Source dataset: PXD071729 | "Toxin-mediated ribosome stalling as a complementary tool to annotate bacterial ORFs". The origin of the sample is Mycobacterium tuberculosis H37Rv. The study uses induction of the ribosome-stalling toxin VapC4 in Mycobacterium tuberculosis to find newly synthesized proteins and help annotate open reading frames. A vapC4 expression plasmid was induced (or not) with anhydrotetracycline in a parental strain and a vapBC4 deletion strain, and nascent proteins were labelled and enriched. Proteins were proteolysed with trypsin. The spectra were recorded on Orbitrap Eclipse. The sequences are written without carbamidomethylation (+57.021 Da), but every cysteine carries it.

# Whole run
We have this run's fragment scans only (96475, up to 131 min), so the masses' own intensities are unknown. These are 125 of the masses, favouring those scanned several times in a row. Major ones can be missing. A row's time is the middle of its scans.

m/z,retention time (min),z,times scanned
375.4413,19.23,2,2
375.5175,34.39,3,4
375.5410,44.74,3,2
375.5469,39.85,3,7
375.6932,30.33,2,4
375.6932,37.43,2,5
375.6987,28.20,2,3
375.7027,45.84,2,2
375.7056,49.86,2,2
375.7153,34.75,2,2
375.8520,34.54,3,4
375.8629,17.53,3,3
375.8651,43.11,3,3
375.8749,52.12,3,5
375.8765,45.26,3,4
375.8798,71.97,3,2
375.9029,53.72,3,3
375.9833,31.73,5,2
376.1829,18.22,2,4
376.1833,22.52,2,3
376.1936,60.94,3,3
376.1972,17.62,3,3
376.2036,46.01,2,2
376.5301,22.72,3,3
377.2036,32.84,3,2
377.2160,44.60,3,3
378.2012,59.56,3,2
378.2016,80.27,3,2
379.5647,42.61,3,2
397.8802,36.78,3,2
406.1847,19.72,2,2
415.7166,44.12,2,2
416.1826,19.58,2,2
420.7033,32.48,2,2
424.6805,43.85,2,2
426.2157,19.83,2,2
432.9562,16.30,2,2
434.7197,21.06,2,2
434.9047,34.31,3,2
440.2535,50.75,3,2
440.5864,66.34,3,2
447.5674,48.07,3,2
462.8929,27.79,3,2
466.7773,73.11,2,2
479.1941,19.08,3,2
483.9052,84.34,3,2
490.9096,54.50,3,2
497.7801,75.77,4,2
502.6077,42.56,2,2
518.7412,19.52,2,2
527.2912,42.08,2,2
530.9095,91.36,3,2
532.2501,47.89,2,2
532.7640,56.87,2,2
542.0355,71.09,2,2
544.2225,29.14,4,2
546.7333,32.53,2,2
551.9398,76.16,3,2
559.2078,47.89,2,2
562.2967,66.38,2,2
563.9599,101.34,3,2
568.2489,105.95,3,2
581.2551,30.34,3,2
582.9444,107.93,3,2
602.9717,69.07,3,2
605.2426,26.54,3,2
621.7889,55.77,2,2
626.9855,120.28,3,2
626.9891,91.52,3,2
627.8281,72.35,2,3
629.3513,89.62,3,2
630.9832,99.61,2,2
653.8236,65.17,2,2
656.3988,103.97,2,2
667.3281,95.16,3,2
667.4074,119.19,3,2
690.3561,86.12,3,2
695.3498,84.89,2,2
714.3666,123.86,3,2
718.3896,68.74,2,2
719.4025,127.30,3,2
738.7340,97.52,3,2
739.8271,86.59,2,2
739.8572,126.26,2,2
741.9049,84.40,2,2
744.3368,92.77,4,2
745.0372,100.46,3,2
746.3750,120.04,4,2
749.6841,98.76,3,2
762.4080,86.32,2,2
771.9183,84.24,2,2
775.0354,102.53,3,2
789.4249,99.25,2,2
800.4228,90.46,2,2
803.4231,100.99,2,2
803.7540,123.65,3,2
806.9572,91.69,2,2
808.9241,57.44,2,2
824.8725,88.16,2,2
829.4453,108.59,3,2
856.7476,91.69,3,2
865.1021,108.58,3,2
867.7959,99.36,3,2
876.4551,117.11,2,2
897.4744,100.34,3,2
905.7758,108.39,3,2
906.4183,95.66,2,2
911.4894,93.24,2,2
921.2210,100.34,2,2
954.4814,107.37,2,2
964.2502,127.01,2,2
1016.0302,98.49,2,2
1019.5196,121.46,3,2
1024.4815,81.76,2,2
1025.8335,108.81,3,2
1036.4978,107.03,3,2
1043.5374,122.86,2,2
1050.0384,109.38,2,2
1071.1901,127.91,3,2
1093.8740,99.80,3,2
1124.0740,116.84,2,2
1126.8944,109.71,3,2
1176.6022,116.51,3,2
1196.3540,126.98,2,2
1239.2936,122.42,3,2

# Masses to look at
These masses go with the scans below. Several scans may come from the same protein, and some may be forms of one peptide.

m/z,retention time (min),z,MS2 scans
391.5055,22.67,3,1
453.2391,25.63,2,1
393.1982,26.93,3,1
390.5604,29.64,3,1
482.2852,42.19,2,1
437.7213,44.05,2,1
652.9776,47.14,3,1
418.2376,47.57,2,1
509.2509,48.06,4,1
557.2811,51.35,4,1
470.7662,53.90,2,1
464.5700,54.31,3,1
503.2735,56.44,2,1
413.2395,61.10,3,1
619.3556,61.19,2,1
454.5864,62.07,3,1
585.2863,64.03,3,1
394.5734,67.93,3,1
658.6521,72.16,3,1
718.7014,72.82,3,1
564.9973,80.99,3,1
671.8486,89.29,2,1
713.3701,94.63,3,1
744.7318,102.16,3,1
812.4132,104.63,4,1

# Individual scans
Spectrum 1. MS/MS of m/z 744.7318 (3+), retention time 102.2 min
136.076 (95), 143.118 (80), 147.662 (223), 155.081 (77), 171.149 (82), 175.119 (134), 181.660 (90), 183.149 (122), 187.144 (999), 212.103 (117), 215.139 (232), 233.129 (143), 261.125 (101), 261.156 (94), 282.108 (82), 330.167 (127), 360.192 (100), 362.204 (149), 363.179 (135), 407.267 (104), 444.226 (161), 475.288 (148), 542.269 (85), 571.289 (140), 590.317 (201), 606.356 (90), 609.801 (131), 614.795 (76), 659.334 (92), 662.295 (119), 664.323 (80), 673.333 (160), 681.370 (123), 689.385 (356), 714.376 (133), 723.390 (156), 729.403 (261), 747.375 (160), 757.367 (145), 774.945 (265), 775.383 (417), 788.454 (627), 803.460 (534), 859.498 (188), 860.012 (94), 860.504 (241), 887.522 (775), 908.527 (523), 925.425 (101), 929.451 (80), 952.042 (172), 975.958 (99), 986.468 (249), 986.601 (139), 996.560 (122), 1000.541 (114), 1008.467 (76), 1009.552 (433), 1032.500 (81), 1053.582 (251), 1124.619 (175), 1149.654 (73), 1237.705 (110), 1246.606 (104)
Matched peaks:
Y immonium	136.08
b2	155.08
internal PGG	212.10
y3	261.16
internal PYV	360.19
y4	362.20
b4	363.18
y5	475.29
b12^2	542.27
internal PGGPYV	571.29
y6	590.32
b13-H2O^2	614.80
b7	662.30
b14-H2O^2	664.32
b14^2	673.33
y7	689.39
y15^2	729.40
b8-H2O	757.37
b8	775.38
y8	788.45
y9	887.52
b10	929.45
b11	986.47
y10	986.60
y11	1149.65
Assignment: GPHAPDSLPGGPYVVVVDLTGGK 90%
Protein: ESX-1 secretion system protein EccCa1 (eccCa1, P9WNB3)
Probably mixed in: TIDSPIGPLTLAGHGSVLTNLR, charge 3, m/z 744.75; its peaks: y1 175.12, b2 215.14, b3 330.17, y8 859.50, y9 996.56, y10 1053.58, y11 1124.62, y12 1237.71

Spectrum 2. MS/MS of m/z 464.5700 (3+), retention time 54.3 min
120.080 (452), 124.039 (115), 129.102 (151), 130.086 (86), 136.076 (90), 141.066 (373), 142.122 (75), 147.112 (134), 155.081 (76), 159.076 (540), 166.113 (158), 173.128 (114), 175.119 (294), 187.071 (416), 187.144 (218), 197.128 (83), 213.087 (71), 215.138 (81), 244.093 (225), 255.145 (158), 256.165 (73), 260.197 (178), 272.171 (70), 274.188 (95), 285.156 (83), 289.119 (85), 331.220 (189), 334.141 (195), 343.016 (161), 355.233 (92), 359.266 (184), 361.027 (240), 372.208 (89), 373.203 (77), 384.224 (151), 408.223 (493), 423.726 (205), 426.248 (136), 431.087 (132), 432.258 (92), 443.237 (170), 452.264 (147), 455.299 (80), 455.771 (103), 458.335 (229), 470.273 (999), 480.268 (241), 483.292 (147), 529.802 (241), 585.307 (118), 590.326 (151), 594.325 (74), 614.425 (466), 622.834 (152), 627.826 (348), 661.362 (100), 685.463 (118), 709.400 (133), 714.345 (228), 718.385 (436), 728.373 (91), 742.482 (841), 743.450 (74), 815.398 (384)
Matched peaks:
b2-CH4SO	141.07
y2^2	166.11
y1	175.12
y2	331.22
y6^2	373.20
y7^2	423.73
prec-CH4SO^3	443.24
y8^2	480.27
y9^2	529.80
y10^2	594.33
y11^2	622.83
y6-NH3	728.37
Assignment: M(+15.99)GEVLTGELDRR 90%
Protein: ESX-1 secretion system protein EccCa1 (eccCa1, P9WNB3)
Probably mixed in: GEGAGVVVLK, charge 2, m/z 464.78; its peaks: y1 147.11, b2 187.07, b3 244.09, y2 260.20, y3 359.27, y4 458.34, y6 614.43, y7 685.46, y8 742.48

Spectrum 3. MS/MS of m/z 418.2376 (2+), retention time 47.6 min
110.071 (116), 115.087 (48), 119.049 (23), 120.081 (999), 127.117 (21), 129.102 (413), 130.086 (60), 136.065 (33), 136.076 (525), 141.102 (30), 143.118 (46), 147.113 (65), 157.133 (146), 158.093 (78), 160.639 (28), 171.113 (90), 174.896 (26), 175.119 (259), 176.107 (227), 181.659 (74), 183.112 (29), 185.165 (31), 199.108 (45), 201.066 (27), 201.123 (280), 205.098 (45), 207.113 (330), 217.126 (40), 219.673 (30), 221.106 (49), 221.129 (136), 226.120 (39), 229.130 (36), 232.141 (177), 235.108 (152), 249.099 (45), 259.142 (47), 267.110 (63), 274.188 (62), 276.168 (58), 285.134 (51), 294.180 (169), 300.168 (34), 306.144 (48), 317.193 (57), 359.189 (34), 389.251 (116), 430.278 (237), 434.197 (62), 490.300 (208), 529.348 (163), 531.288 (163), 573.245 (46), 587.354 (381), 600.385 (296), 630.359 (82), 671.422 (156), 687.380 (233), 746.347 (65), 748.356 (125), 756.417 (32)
Matched peaks:
F immonium	120.08
y1-NH3	158.09
y1	175.12
a2	221.13
y2-NH3	259.14
y2	276.17
y5^2	294.18
y3	389.25
y4	490.30
y5	587.35
Assignment: FTPTITR 95%
Protein: ESX-1 secretion system protein EccCa1 (eccCa1, P9WNB3)
Probably mixed in: YAAVLAAR, charge 2, m/z 417.75; its peaks: b2 235.11, b3 306.14, y3 317.19, y4 430.28, y5 529.35, y6 600.39, y7 671.42

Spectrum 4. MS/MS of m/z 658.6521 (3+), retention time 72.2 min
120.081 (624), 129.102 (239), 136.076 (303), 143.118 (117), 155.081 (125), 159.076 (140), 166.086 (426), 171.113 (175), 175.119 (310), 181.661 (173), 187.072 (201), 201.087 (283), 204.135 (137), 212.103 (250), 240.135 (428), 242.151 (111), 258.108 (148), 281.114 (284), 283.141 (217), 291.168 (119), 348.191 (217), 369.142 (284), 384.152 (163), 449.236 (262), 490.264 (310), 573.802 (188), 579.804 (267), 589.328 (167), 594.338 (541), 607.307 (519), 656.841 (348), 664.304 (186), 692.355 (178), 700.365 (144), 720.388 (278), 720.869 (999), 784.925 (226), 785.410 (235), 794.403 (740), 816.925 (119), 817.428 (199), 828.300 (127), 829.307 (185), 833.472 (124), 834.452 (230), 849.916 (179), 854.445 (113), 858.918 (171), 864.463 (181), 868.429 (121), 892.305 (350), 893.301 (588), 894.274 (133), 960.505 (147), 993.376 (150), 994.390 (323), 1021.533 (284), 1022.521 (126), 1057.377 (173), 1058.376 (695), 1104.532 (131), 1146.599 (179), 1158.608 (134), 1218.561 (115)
Matched peaks:
F immonium	120.08
y1-H2O	129.10
internal IG-CO	143.12
internal GP	155.08
a2	159.08
y4-NH3^2	166.09
internal IG	171.11
b2	187.07
internal AE	201.09
y2	204.14
b3	258.11
internal GAGP	283.14
y3	291.17
y4	348.19
b4-H2O	369.14
y5	449.24
y12^2	579.80
y7	607.31
y14^2	656.84
y15^2	692.36
y8	720.39
y16^2	720.87
y17-H2O^2	785.41
y17^2	794.40
y9	833.47
y18-H2O^2	849.92
y18^2	858.92
y11	1021.53
y12	1158.61
Assignment: EGAEFGAGPHGMLIGTTGSGK 99%
Protein: ESX-1 secretion system protein EccCa1 (eccCa1, P9WNB3)
Probably mixed in: AAVDSGYYPGQFQVGQTGK, charge 3, m/z 658.32; its peaks: b3 242.15, y5 490.26, y6 589.33, y8 864.46, y11 1146.60

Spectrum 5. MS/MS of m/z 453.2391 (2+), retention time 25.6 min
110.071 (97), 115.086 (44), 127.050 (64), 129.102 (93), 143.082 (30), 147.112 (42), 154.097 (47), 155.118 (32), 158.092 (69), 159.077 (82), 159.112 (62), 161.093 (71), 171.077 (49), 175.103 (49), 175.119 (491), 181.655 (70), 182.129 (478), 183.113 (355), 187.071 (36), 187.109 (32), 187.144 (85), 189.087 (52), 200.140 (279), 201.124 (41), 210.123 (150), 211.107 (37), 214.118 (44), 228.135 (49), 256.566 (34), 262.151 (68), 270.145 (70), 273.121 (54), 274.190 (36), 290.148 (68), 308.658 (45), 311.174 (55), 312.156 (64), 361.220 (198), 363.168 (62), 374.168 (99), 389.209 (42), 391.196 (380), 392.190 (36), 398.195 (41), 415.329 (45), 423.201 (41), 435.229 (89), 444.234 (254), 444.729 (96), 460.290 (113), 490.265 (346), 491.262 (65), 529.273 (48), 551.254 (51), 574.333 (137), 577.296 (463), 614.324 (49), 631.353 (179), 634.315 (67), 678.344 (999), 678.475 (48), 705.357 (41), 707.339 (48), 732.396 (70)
Matched peaks:
y1-NH3	158.09
internal SV-CO	159.11
internal TS-CO	161.09
internal TS-H2O	171.08
y1	175.12
internal VT-H2O	183.11
internal SV	187.11
internal TS	189.09
a2	200.14
internal VT	201.12
b2-H2O	210.12
b2-NH3	211.11
b2	228.14
y2-NH3	273.12
y2	290.15
b3-H2O	311.17
b3-NH3	312.16
y3-NH3	374.17
y7^2	389.21
y3	391.20
prec-H2O^2	444.23
prec-NH3^2	444.73
y4	490.27
y5	577.30
y6	678.34
Assignment: QVTSVTDR 99%
Protein: ESX-1 secretion system protein EccCa1 (eccCa1, P9WNB3)
Probably mixed in: GDTGNVSVR, charge 2, m/z 452.73; its peaks: y2 274.19, y3 361.22, y4 460.29, y5 574.33, y6 631.35

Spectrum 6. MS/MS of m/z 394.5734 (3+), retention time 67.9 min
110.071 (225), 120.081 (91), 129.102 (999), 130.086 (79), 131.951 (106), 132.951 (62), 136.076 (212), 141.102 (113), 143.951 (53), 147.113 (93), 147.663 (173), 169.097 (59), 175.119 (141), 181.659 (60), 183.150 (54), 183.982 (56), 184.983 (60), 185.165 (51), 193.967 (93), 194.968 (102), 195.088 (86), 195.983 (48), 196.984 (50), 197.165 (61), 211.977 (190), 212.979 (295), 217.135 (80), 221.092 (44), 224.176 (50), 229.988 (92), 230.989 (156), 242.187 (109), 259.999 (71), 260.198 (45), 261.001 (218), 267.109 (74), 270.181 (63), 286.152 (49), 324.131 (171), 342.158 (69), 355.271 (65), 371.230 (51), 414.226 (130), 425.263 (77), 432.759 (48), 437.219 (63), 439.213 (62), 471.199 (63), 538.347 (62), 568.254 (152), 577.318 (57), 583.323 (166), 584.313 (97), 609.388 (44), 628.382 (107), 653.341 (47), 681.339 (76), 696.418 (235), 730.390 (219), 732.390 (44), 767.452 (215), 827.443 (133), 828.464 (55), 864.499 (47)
Matched peaks:
H immonium	110.07
F immonium	120.08
y1-H2O	129.10
y1-NH3	130.09
y1	147.11
b2-H2O	224.18
b2	242.19
y2	260.20
internal GHE	324.13
internal FGH	342.16
b3	355.27
y3-H2O	371.23
y7^2	414.23
internal GHEL	437.22
internal PFGH	439.21
internal FGHE	471.20
internal PFGHE	568.25
y5	583.32
internal PFGHEL	681.34
y6	730.39
y7	827.44
Assignment: LKIPFGHELK 99%
Protein: ESX-1 secretion system protein EccCa1 (eccCa1, P9WNB3)
Probably mixed in: YGVPASALLHR, charge 3, m/z 395.22; its peaks: y1 175.12, b2 221.09, y3 425.26, y4 538.35, y5 609.39, y6 696.42, y7 767.45

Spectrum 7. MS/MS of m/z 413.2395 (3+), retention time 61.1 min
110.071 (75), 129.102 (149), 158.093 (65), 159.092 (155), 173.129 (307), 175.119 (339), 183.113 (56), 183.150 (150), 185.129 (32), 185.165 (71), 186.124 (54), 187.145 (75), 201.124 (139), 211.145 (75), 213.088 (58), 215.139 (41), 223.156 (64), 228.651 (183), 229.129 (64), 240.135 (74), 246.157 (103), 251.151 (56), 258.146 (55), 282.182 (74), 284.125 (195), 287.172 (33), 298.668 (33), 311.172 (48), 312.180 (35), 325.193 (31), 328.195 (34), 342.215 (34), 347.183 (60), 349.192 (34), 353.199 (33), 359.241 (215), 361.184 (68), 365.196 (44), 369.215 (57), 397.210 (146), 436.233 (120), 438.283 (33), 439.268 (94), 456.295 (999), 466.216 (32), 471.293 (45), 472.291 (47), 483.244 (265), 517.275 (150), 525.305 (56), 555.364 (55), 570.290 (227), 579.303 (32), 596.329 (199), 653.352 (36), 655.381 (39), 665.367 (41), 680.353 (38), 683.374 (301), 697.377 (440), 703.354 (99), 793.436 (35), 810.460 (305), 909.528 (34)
Matched peaks:
H immonium	110.07
y1-NH3	158.09
y1	175.12
internal GVT-H2O	240.14
internal GVT	258.15
y5^2	298.67
b4-H2O	311.17
y2	312.18
y6^2	349.19
y4-NH3	466.22
y4	483.24
y5-NH3	579.30
y5	596.33
y6-NH3	680.35
y6	697.38
y7-NH3	793.44
y7	810.46
y8	909.53
Assignment: AGVTVITLGNHR 99%
Protein: ESX-1 secretion system protein EccCa1 (eccCa1, P9WNB3)

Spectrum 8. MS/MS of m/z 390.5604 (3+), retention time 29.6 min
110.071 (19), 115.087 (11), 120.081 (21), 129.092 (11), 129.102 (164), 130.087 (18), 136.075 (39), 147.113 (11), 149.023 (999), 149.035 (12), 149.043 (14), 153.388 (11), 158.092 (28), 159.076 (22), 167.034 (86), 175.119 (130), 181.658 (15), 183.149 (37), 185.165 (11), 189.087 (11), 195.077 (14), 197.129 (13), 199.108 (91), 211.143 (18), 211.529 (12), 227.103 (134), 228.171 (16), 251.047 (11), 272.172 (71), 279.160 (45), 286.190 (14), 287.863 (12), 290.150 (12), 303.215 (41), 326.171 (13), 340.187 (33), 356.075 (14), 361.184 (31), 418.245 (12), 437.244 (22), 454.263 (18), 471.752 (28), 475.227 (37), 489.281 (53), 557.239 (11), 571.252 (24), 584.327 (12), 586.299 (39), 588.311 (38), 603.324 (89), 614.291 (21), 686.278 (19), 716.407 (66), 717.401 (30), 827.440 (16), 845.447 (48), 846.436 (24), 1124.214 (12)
Matched peaks:
y1-H2O	129.10
y1-NH3	130.09
y1	147.11
b2-NH3	211.14
b2	228.17
y2-NH3	286.19
y2	303.22
y3	418.25
b4-NH3	437.24
b4	454.26
y8^2	471.75
y4	489.28
y5-NH3	586.30
y5	603.32
y6	716.41
y7-H2O	827.44
y7	845.45
Assignment: KVPEINADRK 99%
Protein: ESX-1 secretion system protein EccCa1 (eccCa1, P9WNB3)

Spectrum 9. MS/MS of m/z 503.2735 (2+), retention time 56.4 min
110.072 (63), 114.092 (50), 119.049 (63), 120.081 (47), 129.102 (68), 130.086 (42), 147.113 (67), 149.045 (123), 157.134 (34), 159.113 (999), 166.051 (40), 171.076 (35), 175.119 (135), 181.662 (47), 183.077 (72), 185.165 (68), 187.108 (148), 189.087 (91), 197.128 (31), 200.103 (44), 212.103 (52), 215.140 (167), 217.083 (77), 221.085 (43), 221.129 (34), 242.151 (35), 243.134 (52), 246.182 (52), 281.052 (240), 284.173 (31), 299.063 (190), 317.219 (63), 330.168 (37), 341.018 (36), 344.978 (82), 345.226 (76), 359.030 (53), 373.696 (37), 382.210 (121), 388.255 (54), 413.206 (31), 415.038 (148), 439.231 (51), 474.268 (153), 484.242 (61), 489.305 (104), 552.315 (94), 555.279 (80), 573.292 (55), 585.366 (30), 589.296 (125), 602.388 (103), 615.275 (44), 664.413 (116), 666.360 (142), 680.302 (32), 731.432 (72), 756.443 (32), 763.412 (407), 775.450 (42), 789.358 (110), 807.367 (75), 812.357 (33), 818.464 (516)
Matched peaks:
y1	175.12
a2	215.14
b2	243.13
y6-NH3^2	373.70
y6^2	382.21
y3	439.23
y4	552.32
y5	666.36
y6	763.41
Assignment: LEPNLTYR 99%
Protein: ESX-1 secretion system protein EccCa1 (eccCa1, P9WNB3)
Probably mixed in: SVSELTAAVK, charge 2, m/z 502.79; its peaks: y1 147.11, b2 187.11, y2 246.18, y3 317.22, y4 388.26, y5 489.31, y6 602.39, y7 731.43, y8 818.46

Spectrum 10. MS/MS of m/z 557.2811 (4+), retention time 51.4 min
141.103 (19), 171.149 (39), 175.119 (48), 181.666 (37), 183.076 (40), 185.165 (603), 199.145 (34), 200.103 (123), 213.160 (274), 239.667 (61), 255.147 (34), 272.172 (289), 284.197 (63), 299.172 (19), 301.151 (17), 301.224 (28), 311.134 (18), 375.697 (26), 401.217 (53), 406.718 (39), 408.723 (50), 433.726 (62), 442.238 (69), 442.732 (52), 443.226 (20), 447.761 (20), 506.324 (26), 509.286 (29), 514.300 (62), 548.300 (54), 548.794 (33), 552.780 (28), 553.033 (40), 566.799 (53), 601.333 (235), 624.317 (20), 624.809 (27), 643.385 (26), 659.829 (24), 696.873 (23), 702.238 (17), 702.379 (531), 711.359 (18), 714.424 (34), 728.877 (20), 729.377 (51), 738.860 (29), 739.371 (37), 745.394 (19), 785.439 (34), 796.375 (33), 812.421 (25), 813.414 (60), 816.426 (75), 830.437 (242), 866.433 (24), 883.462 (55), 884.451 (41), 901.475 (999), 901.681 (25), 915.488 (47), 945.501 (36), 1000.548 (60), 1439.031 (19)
Matched peaks:
y1	175.12
b6^2	375.70
b4	506.32
y8^2	509.29
prec-H2O^4	552.78
prec-NH3^4	553.03
y9^2	566.80
y10^2	624.32
y11^2	659.83
y13^2	738.86
y14^2	796.38
y8-NH3	1000.55
Assignment: IRVHEDGTADDRLPNQSFR 90%
Protein: ESX-1 secretion system protein EccCa1 (eccCa1, P9WNB3)

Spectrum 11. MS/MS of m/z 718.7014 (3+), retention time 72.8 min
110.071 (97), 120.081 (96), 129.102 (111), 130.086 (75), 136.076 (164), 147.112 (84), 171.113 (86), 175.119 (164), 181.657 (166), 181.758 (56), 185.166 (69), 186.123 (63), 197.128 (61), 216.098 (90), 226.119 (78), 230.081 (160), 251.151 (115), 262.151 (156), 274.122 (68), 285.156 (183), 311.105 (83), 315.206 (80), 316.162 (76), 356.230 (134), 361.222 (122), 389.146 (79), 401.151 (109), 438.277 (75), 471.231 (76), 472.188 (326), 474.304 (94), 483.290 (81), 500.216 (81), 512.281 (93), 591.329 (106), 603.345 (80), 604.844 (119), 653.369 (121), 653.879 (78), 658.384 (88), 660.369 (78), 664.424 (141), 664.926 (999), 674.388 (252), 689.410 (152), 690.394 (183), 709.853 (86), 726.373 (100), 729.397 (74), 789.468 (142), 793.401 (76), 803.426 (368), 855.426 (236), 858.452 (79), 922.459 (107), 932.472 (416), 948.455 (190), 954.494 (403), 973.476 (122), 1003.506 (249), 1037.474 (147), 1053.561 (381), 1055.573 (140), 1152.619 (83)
Matched peaks:
H immonium	110.07
y1	175.12
y2	262.15
y3	361.22
y4	474.30
b6	591.33
y5	603.35
y6	674.39
b7	690.39
b8	789.47
y7	803.43
y8	932.47
y9	1003.51
Assignment: LPHTAAVVTNM(+15.99)AEEAELVSR 99%
Protein: ESX-1 secretion system protein EccCa1 (eccCa1, P9WNB3)
Probably mixed in: LGNVVVEVDHLDK, charge 2, m/z 718.89; its peaks: y1 147.11, b2 171.11, b3 285.16, b5 483.29, y4 512.28, y7 855.43, y8 954.49, y9 1053.56

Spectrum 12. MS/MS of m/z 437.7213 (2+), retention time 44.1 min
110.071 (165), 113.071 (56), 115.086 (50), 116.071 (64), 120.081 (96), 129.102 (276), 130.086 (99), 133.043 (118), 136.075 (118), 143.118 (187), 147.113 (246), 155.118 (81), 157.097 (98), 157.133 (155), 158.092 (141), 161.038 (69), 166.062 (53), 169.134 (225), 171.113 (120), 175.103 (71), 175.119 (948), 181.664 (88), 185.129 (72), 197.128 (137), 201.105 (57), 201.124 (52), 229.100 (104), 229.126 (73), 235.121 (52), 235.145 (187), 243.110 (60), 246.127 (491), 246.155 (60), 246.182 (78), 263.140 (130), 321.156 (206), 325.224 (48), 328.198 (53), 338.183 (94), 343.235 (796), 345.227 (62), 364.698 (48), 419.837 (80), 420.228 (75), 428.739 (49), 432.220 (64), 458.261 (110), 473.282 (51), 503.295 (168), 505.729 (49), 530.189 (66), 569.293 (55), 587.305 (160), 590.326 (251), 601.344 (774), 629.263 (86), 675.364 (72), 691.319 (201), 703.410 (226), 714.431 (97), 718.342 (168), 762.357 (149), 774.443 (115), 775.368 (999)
Matched peaks:
a2	129.10
y1-NH3	130.09
y1	147.11
b2	157.10
y2	246.18
y3-H2O	325.22
y3	343.24
y4	458.26
y5-H2O	569.29
y5	587.31
b6	629.26
y6	718.34
y7	775.37
Assignment: VGMEDPVK 99%
Protein: ESX-1 secretion system protein EccCa1 (eccCa1, P9WNB3)
Probably mixed in: VALSSAAVR, charge 2, m/z 437.26; its peaks: b2 171.11, y1 175.12, y3 345.23, y5 503.30, y6 590.33, y7 703.41, y8 774.44

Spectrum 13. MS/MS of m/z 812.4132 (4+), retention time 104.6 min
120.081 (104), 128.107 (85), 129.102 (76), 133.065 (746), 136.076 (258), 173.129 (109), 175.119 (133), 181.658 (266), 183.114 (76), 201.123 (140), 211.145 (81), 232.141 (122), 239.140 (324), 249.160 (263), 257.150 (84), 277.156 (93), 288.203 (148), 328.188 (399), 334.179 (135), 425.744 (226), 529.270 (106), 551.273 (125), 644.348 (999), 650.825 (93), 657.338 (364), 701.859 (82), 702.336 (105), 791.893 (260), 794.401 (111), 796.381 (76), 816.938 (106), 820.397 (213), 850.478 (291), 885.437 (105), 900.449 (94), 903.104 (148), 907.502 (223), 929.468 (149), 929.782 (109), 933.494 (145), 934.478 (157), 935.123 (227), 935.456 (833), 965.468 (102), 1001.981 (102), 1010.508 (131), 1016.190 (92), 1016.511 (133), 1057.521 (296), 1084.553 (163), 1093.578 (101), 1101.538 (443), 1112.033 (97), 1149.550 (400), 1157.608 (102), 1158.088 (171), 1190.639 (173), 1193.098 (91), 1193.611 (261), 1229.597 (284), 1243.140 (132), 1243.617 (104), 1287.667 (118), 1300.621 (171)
Matched peaks:
F immonium	120.08
Y immonium	136.08
a2	173.13
y1	175.12
b2-H2O	183.11
b2	201.12
b6-H2O	529.27
y15^2	816.94
y24^3	900.45
y18^2	1010.51
y21^2	1193.10
b23^2	1243.62
Assignment: VTSSATSQVAFFSYHAPHPEDLLSIVGTQR as its M+1 isotope 60%
Protein: ESX-1 secretion system protein EccCa1 (eccCa1, P9WNB3), if the peptide is right

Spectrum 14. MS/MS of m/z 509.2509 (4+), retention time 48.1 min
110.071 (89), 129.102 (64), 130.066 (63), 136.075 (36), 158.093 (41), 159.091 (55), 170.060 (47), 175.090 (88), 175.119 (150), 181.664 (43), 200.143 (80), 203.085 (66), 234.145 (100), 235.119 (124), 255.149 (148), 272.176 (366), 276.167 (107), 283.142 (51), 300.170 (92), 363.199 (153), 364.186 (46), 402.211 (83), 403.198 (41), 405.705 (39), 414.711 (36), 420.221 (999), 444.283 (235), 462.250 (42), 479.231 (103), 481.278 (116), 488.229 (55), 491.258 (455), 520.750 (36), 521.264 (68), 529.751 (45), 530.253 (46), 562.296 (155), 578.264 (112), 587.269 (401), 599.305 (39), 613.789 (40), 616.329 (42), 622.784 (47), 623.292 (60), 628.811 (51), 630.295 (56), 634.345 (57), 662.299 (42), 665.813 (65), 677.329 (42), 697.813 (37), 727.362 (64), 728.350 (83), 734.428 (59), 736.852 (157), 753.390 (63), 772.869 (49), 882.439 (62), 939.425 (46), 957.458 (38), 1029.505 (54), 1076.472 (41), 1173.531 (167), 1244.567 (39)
Matched peaks:
H immonium	110.07
y1-NH3	158.09
W immonium	159.09
y1	175.12
internal PH	235.12
a2	272.18
y2	276.17
b2	300.17
y3	363.20
y4-H2O	402.21
y4-NH3	403.20
y4	420.22
internal PHVQ	462.25
y5	491.26
y6	562.30
internal PHVQH	599.31
b10^2	628.81
y7	677.33
internal PHVQHQ	727.36
b12^2	736.85
Assignment: WLPHVQHQTETDAAGSTR 99%
Protein: ESX-1 secretion system protein EccCa1 (eccCa1, P9WNB3)
Probably mixed in: MAM(+15.99)M(+15.99)FEDGHPLSK, charge 3, m/z 509.22; its peaks: b2 203.09, y2 234.15, y4 444.28, y7 753.39, y8 882.44, y9 1029.51

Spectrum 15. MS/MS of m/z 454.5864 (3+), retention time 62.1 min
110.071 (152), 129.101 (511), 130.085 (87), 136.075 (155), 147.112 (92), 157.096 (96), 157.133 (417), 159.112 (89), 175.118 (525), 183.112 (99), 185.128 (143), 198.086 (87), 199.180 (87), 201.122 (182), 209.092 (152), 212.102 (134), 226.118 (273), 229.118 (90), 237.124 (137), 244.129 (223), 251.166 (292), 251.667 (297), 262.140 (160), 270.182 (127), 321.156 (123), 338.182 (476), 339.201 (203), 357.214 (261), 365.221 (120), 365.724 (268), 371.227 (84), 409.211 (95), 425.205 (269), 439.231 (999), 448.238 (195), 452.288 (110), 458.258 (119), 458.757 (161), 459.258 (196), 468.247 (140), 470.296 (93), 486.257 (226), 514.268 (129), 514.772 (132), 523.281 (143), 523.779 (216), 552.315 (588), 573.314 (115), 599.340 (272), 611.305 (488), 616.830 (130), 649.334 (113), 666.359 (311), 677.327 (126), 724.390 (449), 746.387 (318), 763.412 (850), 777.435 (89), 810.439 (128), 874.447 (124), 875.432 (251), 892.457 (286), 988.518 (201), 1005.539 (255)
Relative to scan 9, this peptide measures about 356.20 Da heavier. Recurring here: scan 9's y1, y3, y4, y5 and y6. Shifted by that mass: that scan's b2 to 599.34 (b5 here).
Matched peaks:
Y immonium	136.08
y1	175.12
a2	201.12
internal PN	212.10
b2	229.12
internal DK	244.13
y2-NH3	321.16
y2	338.18
b3-H2O	339.20
b3	357.21
internal KLE	371.23
y3	439.23
b4-H2O	452.29
b4	470.30
internal DKLE	486.26
y4	552.32
b5	599.34
y5-NH3	649.33
y5	666.36
y6-NH3	746.39
y6	763.41
b7	810.44
y7-H2O	874.45
y7-NH3	875.43
y7	892.46
y8-NH3	988.52
y8	1005.54
Assignment: IDKLEPNLTYR 99%
Protein: ESX-1 secretion system protein EccCa1 (eccCa1, P9WNB3)

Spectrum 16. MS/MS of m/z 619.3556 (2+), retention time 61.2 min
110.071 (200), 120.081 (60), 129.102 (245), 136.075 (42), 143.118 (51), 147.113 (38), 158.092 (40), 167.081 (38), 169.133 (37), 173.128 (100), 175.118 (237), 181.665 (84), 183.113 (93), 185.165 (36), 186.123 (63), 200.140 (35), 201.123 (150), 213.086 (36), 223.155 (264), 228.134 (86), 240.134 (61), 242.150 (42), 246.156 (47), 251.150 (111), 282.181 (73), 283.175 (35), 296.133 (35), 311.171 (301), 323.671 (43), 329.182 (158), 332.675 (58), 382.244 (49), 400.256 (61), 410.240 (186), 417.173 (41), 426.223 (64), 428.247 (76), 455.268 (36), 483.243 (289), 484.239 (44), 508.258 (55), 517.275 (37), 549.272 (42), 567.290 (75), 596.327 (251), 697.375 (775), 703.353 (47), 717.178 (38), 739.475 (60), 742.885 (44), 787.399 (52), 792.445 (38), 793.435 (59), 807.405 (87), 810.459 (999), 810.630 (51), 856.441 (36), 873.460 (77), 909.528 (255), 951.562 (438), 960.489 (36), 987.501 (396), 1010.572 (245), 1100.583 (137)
The same neutral mass as scan 7, in a different charge state and at about the same time. The peaks in common include scan 7's y1, y4, y5, y6, y7 and y8.
Matched peaks:
H immonium	110.07
y1-NH3	158.09
internal VT-CO	173.13
y1	175.12
internal VT-H2O	183.11
a3	200.14
internal VT	201.12
b3	228.13
b4-H2O	311.17
b4	329.18
a5	400.26
b5-H2O	410.24
y3	426.22
b5	428.25
y8^2	455.27
y4	483.24
y5	596.33
y6	697.38
y7-H2O	792.45
y7-NH3	793.44
y7	810.46
y8	909.53
y9	1010.57
Assignment: AGVTVITLGNHR 99%
Protein: ESX-1 secretion system protein EccCa1 (eccCa1, P9WNB3)
Probably mixed in: HINAVWGVGER, charge 2, m/z 619.33; its peaks: b2 251.15, y5 517.28, y6 703.35, y8 873.46, y9 987.50, y10 1100.58

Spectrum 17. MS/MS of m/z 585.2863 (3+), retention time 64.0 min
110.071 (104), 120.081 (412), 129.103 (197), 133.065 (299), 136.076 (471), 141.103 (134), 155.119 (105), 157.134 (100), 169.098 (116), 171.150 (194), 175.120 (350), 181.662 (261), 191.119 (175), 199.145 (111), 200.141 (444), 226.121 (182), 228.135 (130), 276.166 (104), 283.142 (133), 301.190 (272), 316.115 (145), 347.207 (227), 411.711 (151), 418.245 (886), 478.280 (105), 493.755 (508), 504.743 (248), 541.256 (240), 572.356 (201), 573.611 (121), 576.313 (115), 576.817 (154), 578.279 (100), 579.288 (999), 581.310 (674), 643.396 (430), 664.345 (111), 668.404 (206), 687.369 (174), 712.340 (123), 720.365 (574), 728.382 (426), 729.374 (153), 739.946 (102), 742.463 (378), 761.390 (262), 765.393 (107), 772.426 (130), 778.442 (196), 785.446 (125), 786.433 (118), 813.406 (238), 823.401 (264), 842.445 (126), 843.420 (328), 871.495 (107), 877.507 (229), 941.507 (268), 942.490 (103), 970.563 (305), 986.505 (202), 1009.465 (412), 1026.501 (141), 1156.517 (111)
Matched peaks:
F immonium	120.08
Y immonium	136.08
internal PA-CO	141.10
internal PA	169.10
y1	175.12
y2	276.17
internal PAN	283.14
y3	347.21
b7-H2O^2	411.71
y4	418.25
b9-H2O^2	504.74
b4-NH3	541.26
b10-H2O^2	578.28
prec-H2O^3	579.29
y5	581.31
y13^2	720.37
y6	728.38
y14^2	813.41
b7-NH3	823.40
y7	843.42
b9-NH3	1009.47
b9	1026.50
b10-NH3	1156.52
Assignment: QWSRPANADFYAATR 99%
Protein: ESX-1 secretion system protein EccCa1 (eccCa1, P9WNB3)

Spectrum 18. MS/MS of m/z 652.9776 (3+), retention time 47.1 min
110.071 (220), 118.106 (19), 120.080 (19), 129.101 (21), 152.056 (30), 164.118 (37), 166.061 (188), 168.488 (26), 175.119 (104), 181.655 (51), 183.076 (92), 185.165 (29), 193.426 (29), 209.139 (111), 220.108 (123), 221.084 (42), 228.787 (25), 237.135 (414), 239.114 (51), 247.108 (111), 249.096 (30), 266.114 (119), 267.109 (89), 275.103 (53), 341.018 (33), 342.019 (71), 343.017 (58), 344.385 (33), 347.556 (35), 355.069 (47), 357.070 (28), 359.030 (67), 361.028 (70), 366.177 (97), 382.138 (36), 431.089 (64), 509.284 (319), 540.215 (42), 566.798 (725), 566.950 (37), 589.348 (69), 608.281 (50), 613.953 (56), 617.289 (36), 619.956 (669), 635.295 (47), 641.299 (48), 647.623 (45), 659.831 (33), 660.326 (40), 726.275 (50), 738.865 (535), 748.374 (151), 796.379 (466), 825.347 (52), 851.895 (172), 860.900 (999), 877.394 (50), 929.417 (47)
Against scan 10, this peptide measures about 269.18 Da lighter. Shared peaks include scan 10's y1, y8^2, y9^2, y11^2, y13^2 and y14^2. Shifted by that mass: that scan's b4 to 237.14 (b2 here).
Matched peaks:
H immonium	110.07
F immonium	120.08
y1	175.12
a2	209.14
b2	237.14
internal HE-CO	239.11
internal HE-H2O	249.10
internal HE	267.11
b3	366.18
internal HED	382.14
y8^2	509.28
y9^2	566.80
y16^3	619.96
y11^2	659.83
y13^2	738.87
y6	748.37
y14^2	796.38
b8	825.35
y15-H2O^2	851.90
y15^2	860.90
Assignment: VHEDGTADDRLPNQSFR 99%
Protein: ESX-1 secretion system protein EccCa1 (eccCa1, P9WNB3)

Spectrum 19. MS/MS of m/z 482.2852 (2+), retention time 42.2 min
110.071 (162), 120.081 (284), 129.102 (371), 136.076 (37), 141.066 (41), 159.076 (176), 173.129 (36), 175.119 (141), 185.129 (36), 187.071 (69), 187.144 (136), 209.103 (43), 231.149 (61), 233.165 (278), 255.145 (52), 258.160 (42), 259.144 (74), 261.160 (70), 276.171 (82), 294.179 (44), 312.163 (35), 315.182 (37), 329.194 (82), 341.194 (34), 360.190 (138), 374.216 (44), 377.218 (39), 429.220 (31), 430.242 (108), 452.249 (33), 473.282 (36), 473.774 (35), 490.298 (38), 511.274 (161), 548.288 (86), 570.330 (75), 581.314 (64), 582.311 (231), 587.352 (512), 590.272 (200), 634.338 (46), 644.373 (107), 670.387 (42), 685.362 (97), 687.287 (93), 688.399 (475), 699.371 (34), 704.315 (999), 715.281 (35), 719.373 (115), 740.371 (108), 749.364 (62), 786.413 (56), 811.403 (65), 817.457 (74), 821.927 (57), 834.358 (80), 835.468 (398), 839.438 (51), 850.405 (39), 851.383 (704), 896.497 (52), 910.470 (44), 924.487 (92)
Relative to scan 3, the neutral mass is about 128.10 Da heavier. The peaks in common include that scan's y1, y4, y5 and y5^2.
Matched peaks:
F immonium	120.08
y1	175.12
b2-H2O	258.16
b2-NH3	259.14
b2	276.17
y5^2	294.18
b3-NH3	360.19
b3	377.22
prec-H2O^2	473.28
prec-NH3^2	473.77
y4	490.30
y5-NH3	570.33
y5	587.35
b6-H2O	670.39
b6	688.40
y7-H2O	817.46
y7	835.47
Assignment: KFTPTITR 99%
Protein: ESX-1 secretion system protein EccCa1 (eccCa1, P9WNB3)
Probably mixed in: IFNCTGPR, charge 2, m/z 482.74; its peaks: b2 261.16, y3 329.19, y4 430.24, y5 590.27, y6 704.32, y7 851.38

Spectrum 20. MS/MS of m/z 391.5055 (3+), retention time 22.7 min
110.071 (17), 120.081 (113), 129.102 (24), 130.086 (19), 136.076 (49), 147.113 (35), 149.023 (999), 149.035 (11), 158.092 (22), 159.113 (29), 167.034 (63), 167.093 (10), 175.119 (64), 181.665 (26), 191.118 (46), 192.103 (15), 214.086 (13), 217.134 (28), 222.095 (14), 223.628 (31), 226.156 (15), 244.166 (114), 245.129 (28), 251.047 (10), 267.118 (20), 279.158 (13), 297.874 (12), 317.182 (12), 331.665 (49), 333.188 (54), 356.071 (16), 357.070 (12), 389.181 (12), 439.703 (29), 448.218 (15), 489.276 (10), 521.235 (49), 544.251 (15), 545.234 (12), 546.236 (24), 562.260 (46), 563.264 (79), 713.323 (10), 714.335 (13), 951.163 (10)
Matched peaks:
Y immonium	136.08
y1-NH3	158.09
y1	175.12
y3^2	223.63
a2	267.12
y5^2	331.67
y6^2	389.18
y7^2	439.70
y8^2	521.24
y4-NH3	544.25
Assignment: MYTDTDRDR 90%
Protein: ESX-1 secretion system protein EccCa1 (eccCa1, P9WNB3)

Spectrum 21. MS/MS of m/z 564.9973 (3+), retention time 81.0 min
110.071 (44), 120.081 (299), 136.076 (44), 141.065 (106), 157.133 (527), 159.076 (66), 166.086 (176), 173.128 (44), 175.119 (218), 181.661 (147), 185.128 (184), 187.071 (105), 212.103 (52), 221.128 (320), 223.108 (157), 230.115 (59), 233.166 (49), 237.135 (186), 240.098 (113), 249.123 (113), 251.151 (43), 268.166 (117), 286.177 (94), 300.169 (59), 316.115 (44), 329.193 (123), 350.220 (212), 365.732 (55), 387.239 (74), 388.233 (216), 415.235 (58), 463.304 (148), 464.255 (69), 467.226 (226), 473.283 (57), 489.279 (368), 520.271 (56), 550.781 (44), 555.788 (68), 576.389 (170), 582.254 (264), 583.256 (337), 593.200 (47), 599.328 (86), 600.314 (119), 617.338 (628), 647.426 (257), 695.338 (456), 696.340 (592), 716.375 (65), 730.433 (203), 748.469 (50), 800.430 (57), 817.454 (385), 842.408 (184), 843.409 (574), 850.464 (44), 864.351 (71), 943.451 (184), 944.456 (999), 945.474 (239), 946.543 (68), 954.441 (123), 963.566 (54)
Matched peaks:
H immonium	110.07
y1	175.12
b2	237.14
y6-H2O^2	300.17
b3	350.22
b7-H2O^2	365.73
y4	388.23
b4	463.30
y9-H2O^2	464.26
b9-H2O^2	473.28
y5	489.28
b5	576.39
y6-H2O	599.33
y6-NH3	600.31
y6	617.34
b6	647.43
b7	748.47
y8-NH3	800.43
y8	817.45
b9-NH3	946.54
b9	963.57
Assignment: VHLLLATQSLQTGGVR 99%
Protein: ESX-1 secretion system protein EccCa1 (eccCa1, P9WNB3)
Probably mixed in: ALTFIDYER, charge 2, m/z 564.29; its peaks: b2 185.13, b3 286.18, y3 467.23, y4 582.25, y5 695.34, y6 842.41, y7 943.45

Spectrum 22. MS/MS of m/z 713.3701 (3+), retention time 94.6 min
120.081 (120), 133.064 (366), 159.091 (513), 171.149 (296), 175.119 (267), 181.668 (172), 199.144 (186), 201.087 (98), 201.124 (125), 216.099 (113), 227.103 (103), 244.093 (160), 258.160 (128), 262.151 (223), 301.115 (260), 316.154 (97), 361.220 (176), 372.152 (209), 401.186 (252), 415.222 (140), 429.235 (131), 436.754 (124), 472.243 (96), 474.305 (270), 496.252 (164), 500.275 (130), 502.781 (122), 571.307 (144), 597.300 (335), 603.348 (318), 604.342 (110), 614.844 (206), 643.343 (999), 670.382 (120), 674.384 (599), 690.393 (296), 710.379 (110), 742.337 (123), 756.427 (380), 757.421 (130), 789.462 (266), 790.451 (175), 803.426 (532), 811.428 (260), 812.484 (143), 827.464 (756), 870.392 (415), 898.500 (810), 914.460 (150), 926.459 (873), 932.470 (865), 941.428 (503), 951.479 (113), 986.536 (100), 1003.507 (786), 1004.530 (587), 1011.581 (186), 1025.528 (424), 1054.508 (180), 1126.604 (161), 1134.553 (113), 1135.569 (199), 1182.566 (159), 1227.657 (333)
Compared with scan 11, this peptide measures about 15.99 Da lighter. The peaks in common include scan 11's y2, y3, y4, y5, y6, y7, y8 and y9.
Matched peaks:
y1	175.12
y2	262.15
y3	361.22
internal ELVS	429.24
b9-H2O^2	436.75
y4	474.31
b10^2	502.78
y5	603.35
y6	674.38
b7	690.39
b8	789.46
y7	803.43
y8-H2O	914.46
y8	932.47
b10-H2O	986.54
y9	1003.51
y10	1134.55
Assignment: LPHTAAVVTNMAEEAELVSR 99%
Protein: ESX-1 secretion system protein EccCa1 (eccCa1, P9WNB3)
Probably mixed in: VVTDLAAIPEELR, charge 2, m/z 713.40; its peaks: b2 199.14, b4 415.22, y5 643.34, b7 670.38, y6 756.43, y7 827.46, y8 898.50, y9 1011.58, y11 1227.66

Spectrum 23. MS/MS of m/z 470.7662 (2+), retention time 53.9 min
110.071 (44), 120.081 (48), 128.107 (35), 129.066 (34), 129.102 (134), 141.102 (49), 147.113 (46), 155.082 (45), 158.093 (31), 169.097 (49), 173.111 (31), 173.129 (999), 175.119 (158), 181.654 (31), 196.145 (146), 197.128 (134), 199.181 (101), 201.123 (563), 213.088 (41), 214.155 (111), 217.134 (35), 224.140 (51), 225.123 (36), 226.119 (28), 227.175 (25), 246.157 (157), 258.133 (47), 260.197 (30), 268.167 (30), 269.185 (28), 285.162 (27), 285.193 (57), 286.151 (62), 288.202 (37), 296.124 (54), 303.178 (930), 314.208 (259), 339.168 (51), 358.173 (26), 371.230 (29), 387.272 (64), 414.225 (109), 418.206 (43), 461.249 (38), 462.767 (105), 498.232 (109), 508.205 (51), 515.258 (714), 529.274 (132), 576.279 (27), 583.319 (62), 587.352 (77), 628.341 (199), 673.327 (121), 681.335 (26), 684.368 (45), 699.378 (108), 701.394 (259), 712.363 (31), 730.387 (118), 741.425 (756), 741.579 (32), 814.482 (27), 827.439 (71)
Relative to scan 6, the neutral mass is about 241.18 Da lighter. The peaks in common include that scan's y1, y2, y5, y6, y7 and y7^2.
Matched peaks:
H immonium	110.07
F immonium	120.08
y1-H2O	129.10
y1	147.11
y2	260.20
y3-H2O	371.23
y7^2	414.23
y5	583.32
b6	681.34
y6	730.39
y7	827.44
Assignment: IPFGHELK 90%
Protein: ESX-1 secretion system protein EccCa1 (eccCa1, P9WNB3)
Probably mixed in: TVLIPDQR, charge 2, m/z 471.28; its peaks: y1 175.12, b2 201.12, y2 303.18, b3 314.21, y3 418.21, y4 515.26, y5 628.34, y6 741.43

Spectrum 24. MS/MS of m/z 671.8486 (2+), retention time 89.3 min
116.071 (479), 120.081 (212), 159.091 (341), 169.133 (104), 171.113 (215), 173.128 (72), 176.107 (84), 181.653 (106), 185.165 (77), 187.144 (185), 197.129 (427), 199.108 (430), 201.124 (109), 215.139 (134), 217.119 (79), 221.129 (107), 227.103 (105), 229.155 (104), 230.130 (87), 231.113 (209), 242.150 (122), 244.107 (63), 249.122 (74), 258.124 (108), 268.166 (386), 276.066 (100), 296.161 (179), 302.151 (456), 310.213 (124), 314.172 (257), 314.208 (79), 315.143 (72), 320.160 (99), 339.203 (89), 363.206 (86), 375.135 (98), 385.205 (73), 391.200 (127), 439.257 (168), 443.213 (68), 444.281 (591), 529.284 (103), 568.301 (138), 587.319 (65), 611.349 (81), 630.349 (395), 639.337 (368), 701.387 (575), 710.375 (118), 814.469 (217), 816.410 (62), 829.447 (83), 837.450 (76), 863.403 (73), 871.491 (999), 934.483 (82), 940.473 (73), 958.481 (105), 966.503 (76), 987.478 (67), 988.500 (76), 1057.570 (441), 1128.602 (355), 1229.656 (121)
Matched peaks:
y1	116.07
F immonium	120.08
y2-H2O	199.11
y2	217.12
a2	221.13
b2-H2O	231.11
b2	249.12
internal APV	268.17
y3-H2O	296.16
b3-H2O	302.15
internal PVL	310.21
y3	314.17
b3	320.16
internal AAPV	339.20
y4	385.21
b4	391.20
internal PVLE	439.26
internal LEEA	443.21
internal PVLEE	568.30
b6	587.32
internal PVLEEA	639.34
b8	829.45
y9-H2O	934.48
b9-H2O	940.47
b9	958.48
Assignment: FTAAPVLEEAPTP 99%
Protein: ESX-1 secretion system protein EccCa1 (eccCa1, P9WNB3)
Probably mixed in: ITAWGLAGEPSLK, charge 2, m/z 671.87; its peaks: b2 215.14, y4 444.28, y6 630.35, y7 701.39, y8 814.47, y9 871.49, y10 1057.57, y11 1128.60, y12 1229.66

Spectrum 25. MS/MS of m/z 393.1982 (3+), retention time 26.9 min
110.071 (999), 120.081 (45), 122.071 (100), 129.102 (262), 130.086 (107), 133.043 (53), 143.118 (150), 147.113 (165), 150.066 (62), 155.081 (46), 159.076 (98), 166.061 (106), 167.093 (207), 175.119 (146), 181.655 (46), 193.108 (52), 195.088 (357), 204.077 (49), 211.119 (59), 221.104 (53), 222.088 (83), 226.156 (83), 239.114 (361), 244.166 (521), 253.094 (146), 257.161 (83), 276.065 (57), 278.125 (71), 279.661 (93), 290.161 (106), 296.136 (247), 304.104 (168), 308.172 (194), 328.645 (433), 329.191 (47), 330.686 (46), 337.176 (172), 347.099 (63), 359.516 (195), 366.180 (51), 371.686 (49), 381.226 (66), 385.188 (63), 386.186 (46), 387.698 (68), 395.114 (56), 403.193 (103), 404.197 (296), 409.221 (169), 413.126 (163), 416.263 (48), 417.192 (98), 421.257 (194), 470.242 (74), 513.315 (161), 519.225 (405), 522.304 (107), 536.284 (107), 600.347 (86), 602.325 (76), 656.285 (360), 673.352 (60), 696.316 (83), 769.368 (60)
Matched peaks:
H immonium	110.07
y1-H2O	129.10
y1-NH3	130.09
C(cam) immonium	133.04
y1	147.11
internal HG-CO	167.09
internal HG	195.09
a2	211.12
b2-H2O	221.10
y2-H2O	226.16
b2	239.11
y2	244.17
internal HD	253.09
internal DC	276.07
b3-H2O	278.13
b3	296.14
internal HGL	308.17
y5^2	328.65
y9^3	359.52
internal IHD	366.18
a4	381.23
y6^2	385.19
y3-H2O	386.19
b7^2	387.70
y3	404.20
b4	409.22
internal HDC	413.13
internal HGLI	421.26
y8^2	470.24
y4	519.23
b5	522.30
y5	656.29
y6	769.37
Assignment: THGLIHDCPK 99%
Protein: ESX-1 secretion system protein EccCa1 (eccCa1, P9WNB3)

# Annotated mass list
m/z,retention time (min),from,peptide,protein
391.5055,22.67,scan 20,MYTDTDRDR,eccCa1
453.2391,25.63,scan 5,QVTSVTDR,eccCa1
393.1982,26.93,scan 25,THGLIHDCPK,eccCa1
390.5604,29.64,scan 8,KVPEINADRK,eccCa1
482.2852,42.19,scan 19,KFTPTITR,eccCa1
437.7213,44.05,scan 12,VGMEDPVK,eccCa1
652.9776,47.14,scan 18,VHEDGTADDRLPNQSFR,eccCa1
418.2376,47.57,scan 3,FTPTITR,eccCa1
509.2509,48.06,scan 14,WLPHVQHQTETDAAGSTR,eccCa1
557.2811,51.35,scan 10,IRVHEDGTADDRLPNQSFR,eccCa1
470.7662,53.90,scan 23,IPFGHELK,eccCa1
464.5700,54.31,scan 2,M(+15.99)GEVLTGELDRR,eccCa1
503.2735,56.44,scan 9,LEPNLTYR,eccCa1
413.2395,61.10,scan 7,AGVTVITLGNHR,eccCa1
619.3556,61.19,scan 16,AGVTVITLGNHR,eccCa1
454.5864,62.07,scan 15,IDKLEPNLTYR,eccCa1
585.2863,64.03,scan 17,QWSRPANADFYAATR,eccCa1
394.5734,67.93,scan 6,LKIPFGHELK,eccCa1
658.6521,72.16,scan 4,EGAEFGAGPHGMLIGTTGSGK,eccCa1
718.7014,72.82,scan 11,LPHTAAVVTNM(+15.99)AEEAELVSR,eccCa1
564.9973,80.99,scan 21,VHLLLATQSLQTGGVR,eccCa1
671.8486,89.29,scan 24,FTAAPVLEEAPTP,eccCa1
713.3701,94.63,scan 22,LPHTAAVVTNMAEEAELVSR,eccCa1
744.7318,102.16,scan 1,GPHAPDSLPGGPYVVVVDLTGGK,eccCa1
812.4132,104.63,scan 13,VTSSATSQVAFFSYHAPHPEDLLSIVGTQR as its M+1 isotope (uncertain),"eccCa1, if the peptide is right"

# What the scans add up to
- Scans 1, 2, 3, 4, 5, 6, 7, 8, 9, 10, 11, 12, 14, 15, 16, 17, 18, 19, 20, 21, 22, 23, 24 and 25: 22 peptides of ESX-1 secretion system protein EccCa1 (eccCa1, P9WNB3). These scans cover residues 5-12, 94-103, 146-160, 206-215, 273-290, 306-328, 337-348, 354-380, 436-454, 465-485, 524-555, 627-653, 688-695 and 735-747 of its 747 residues. Scan 13 may belong here too.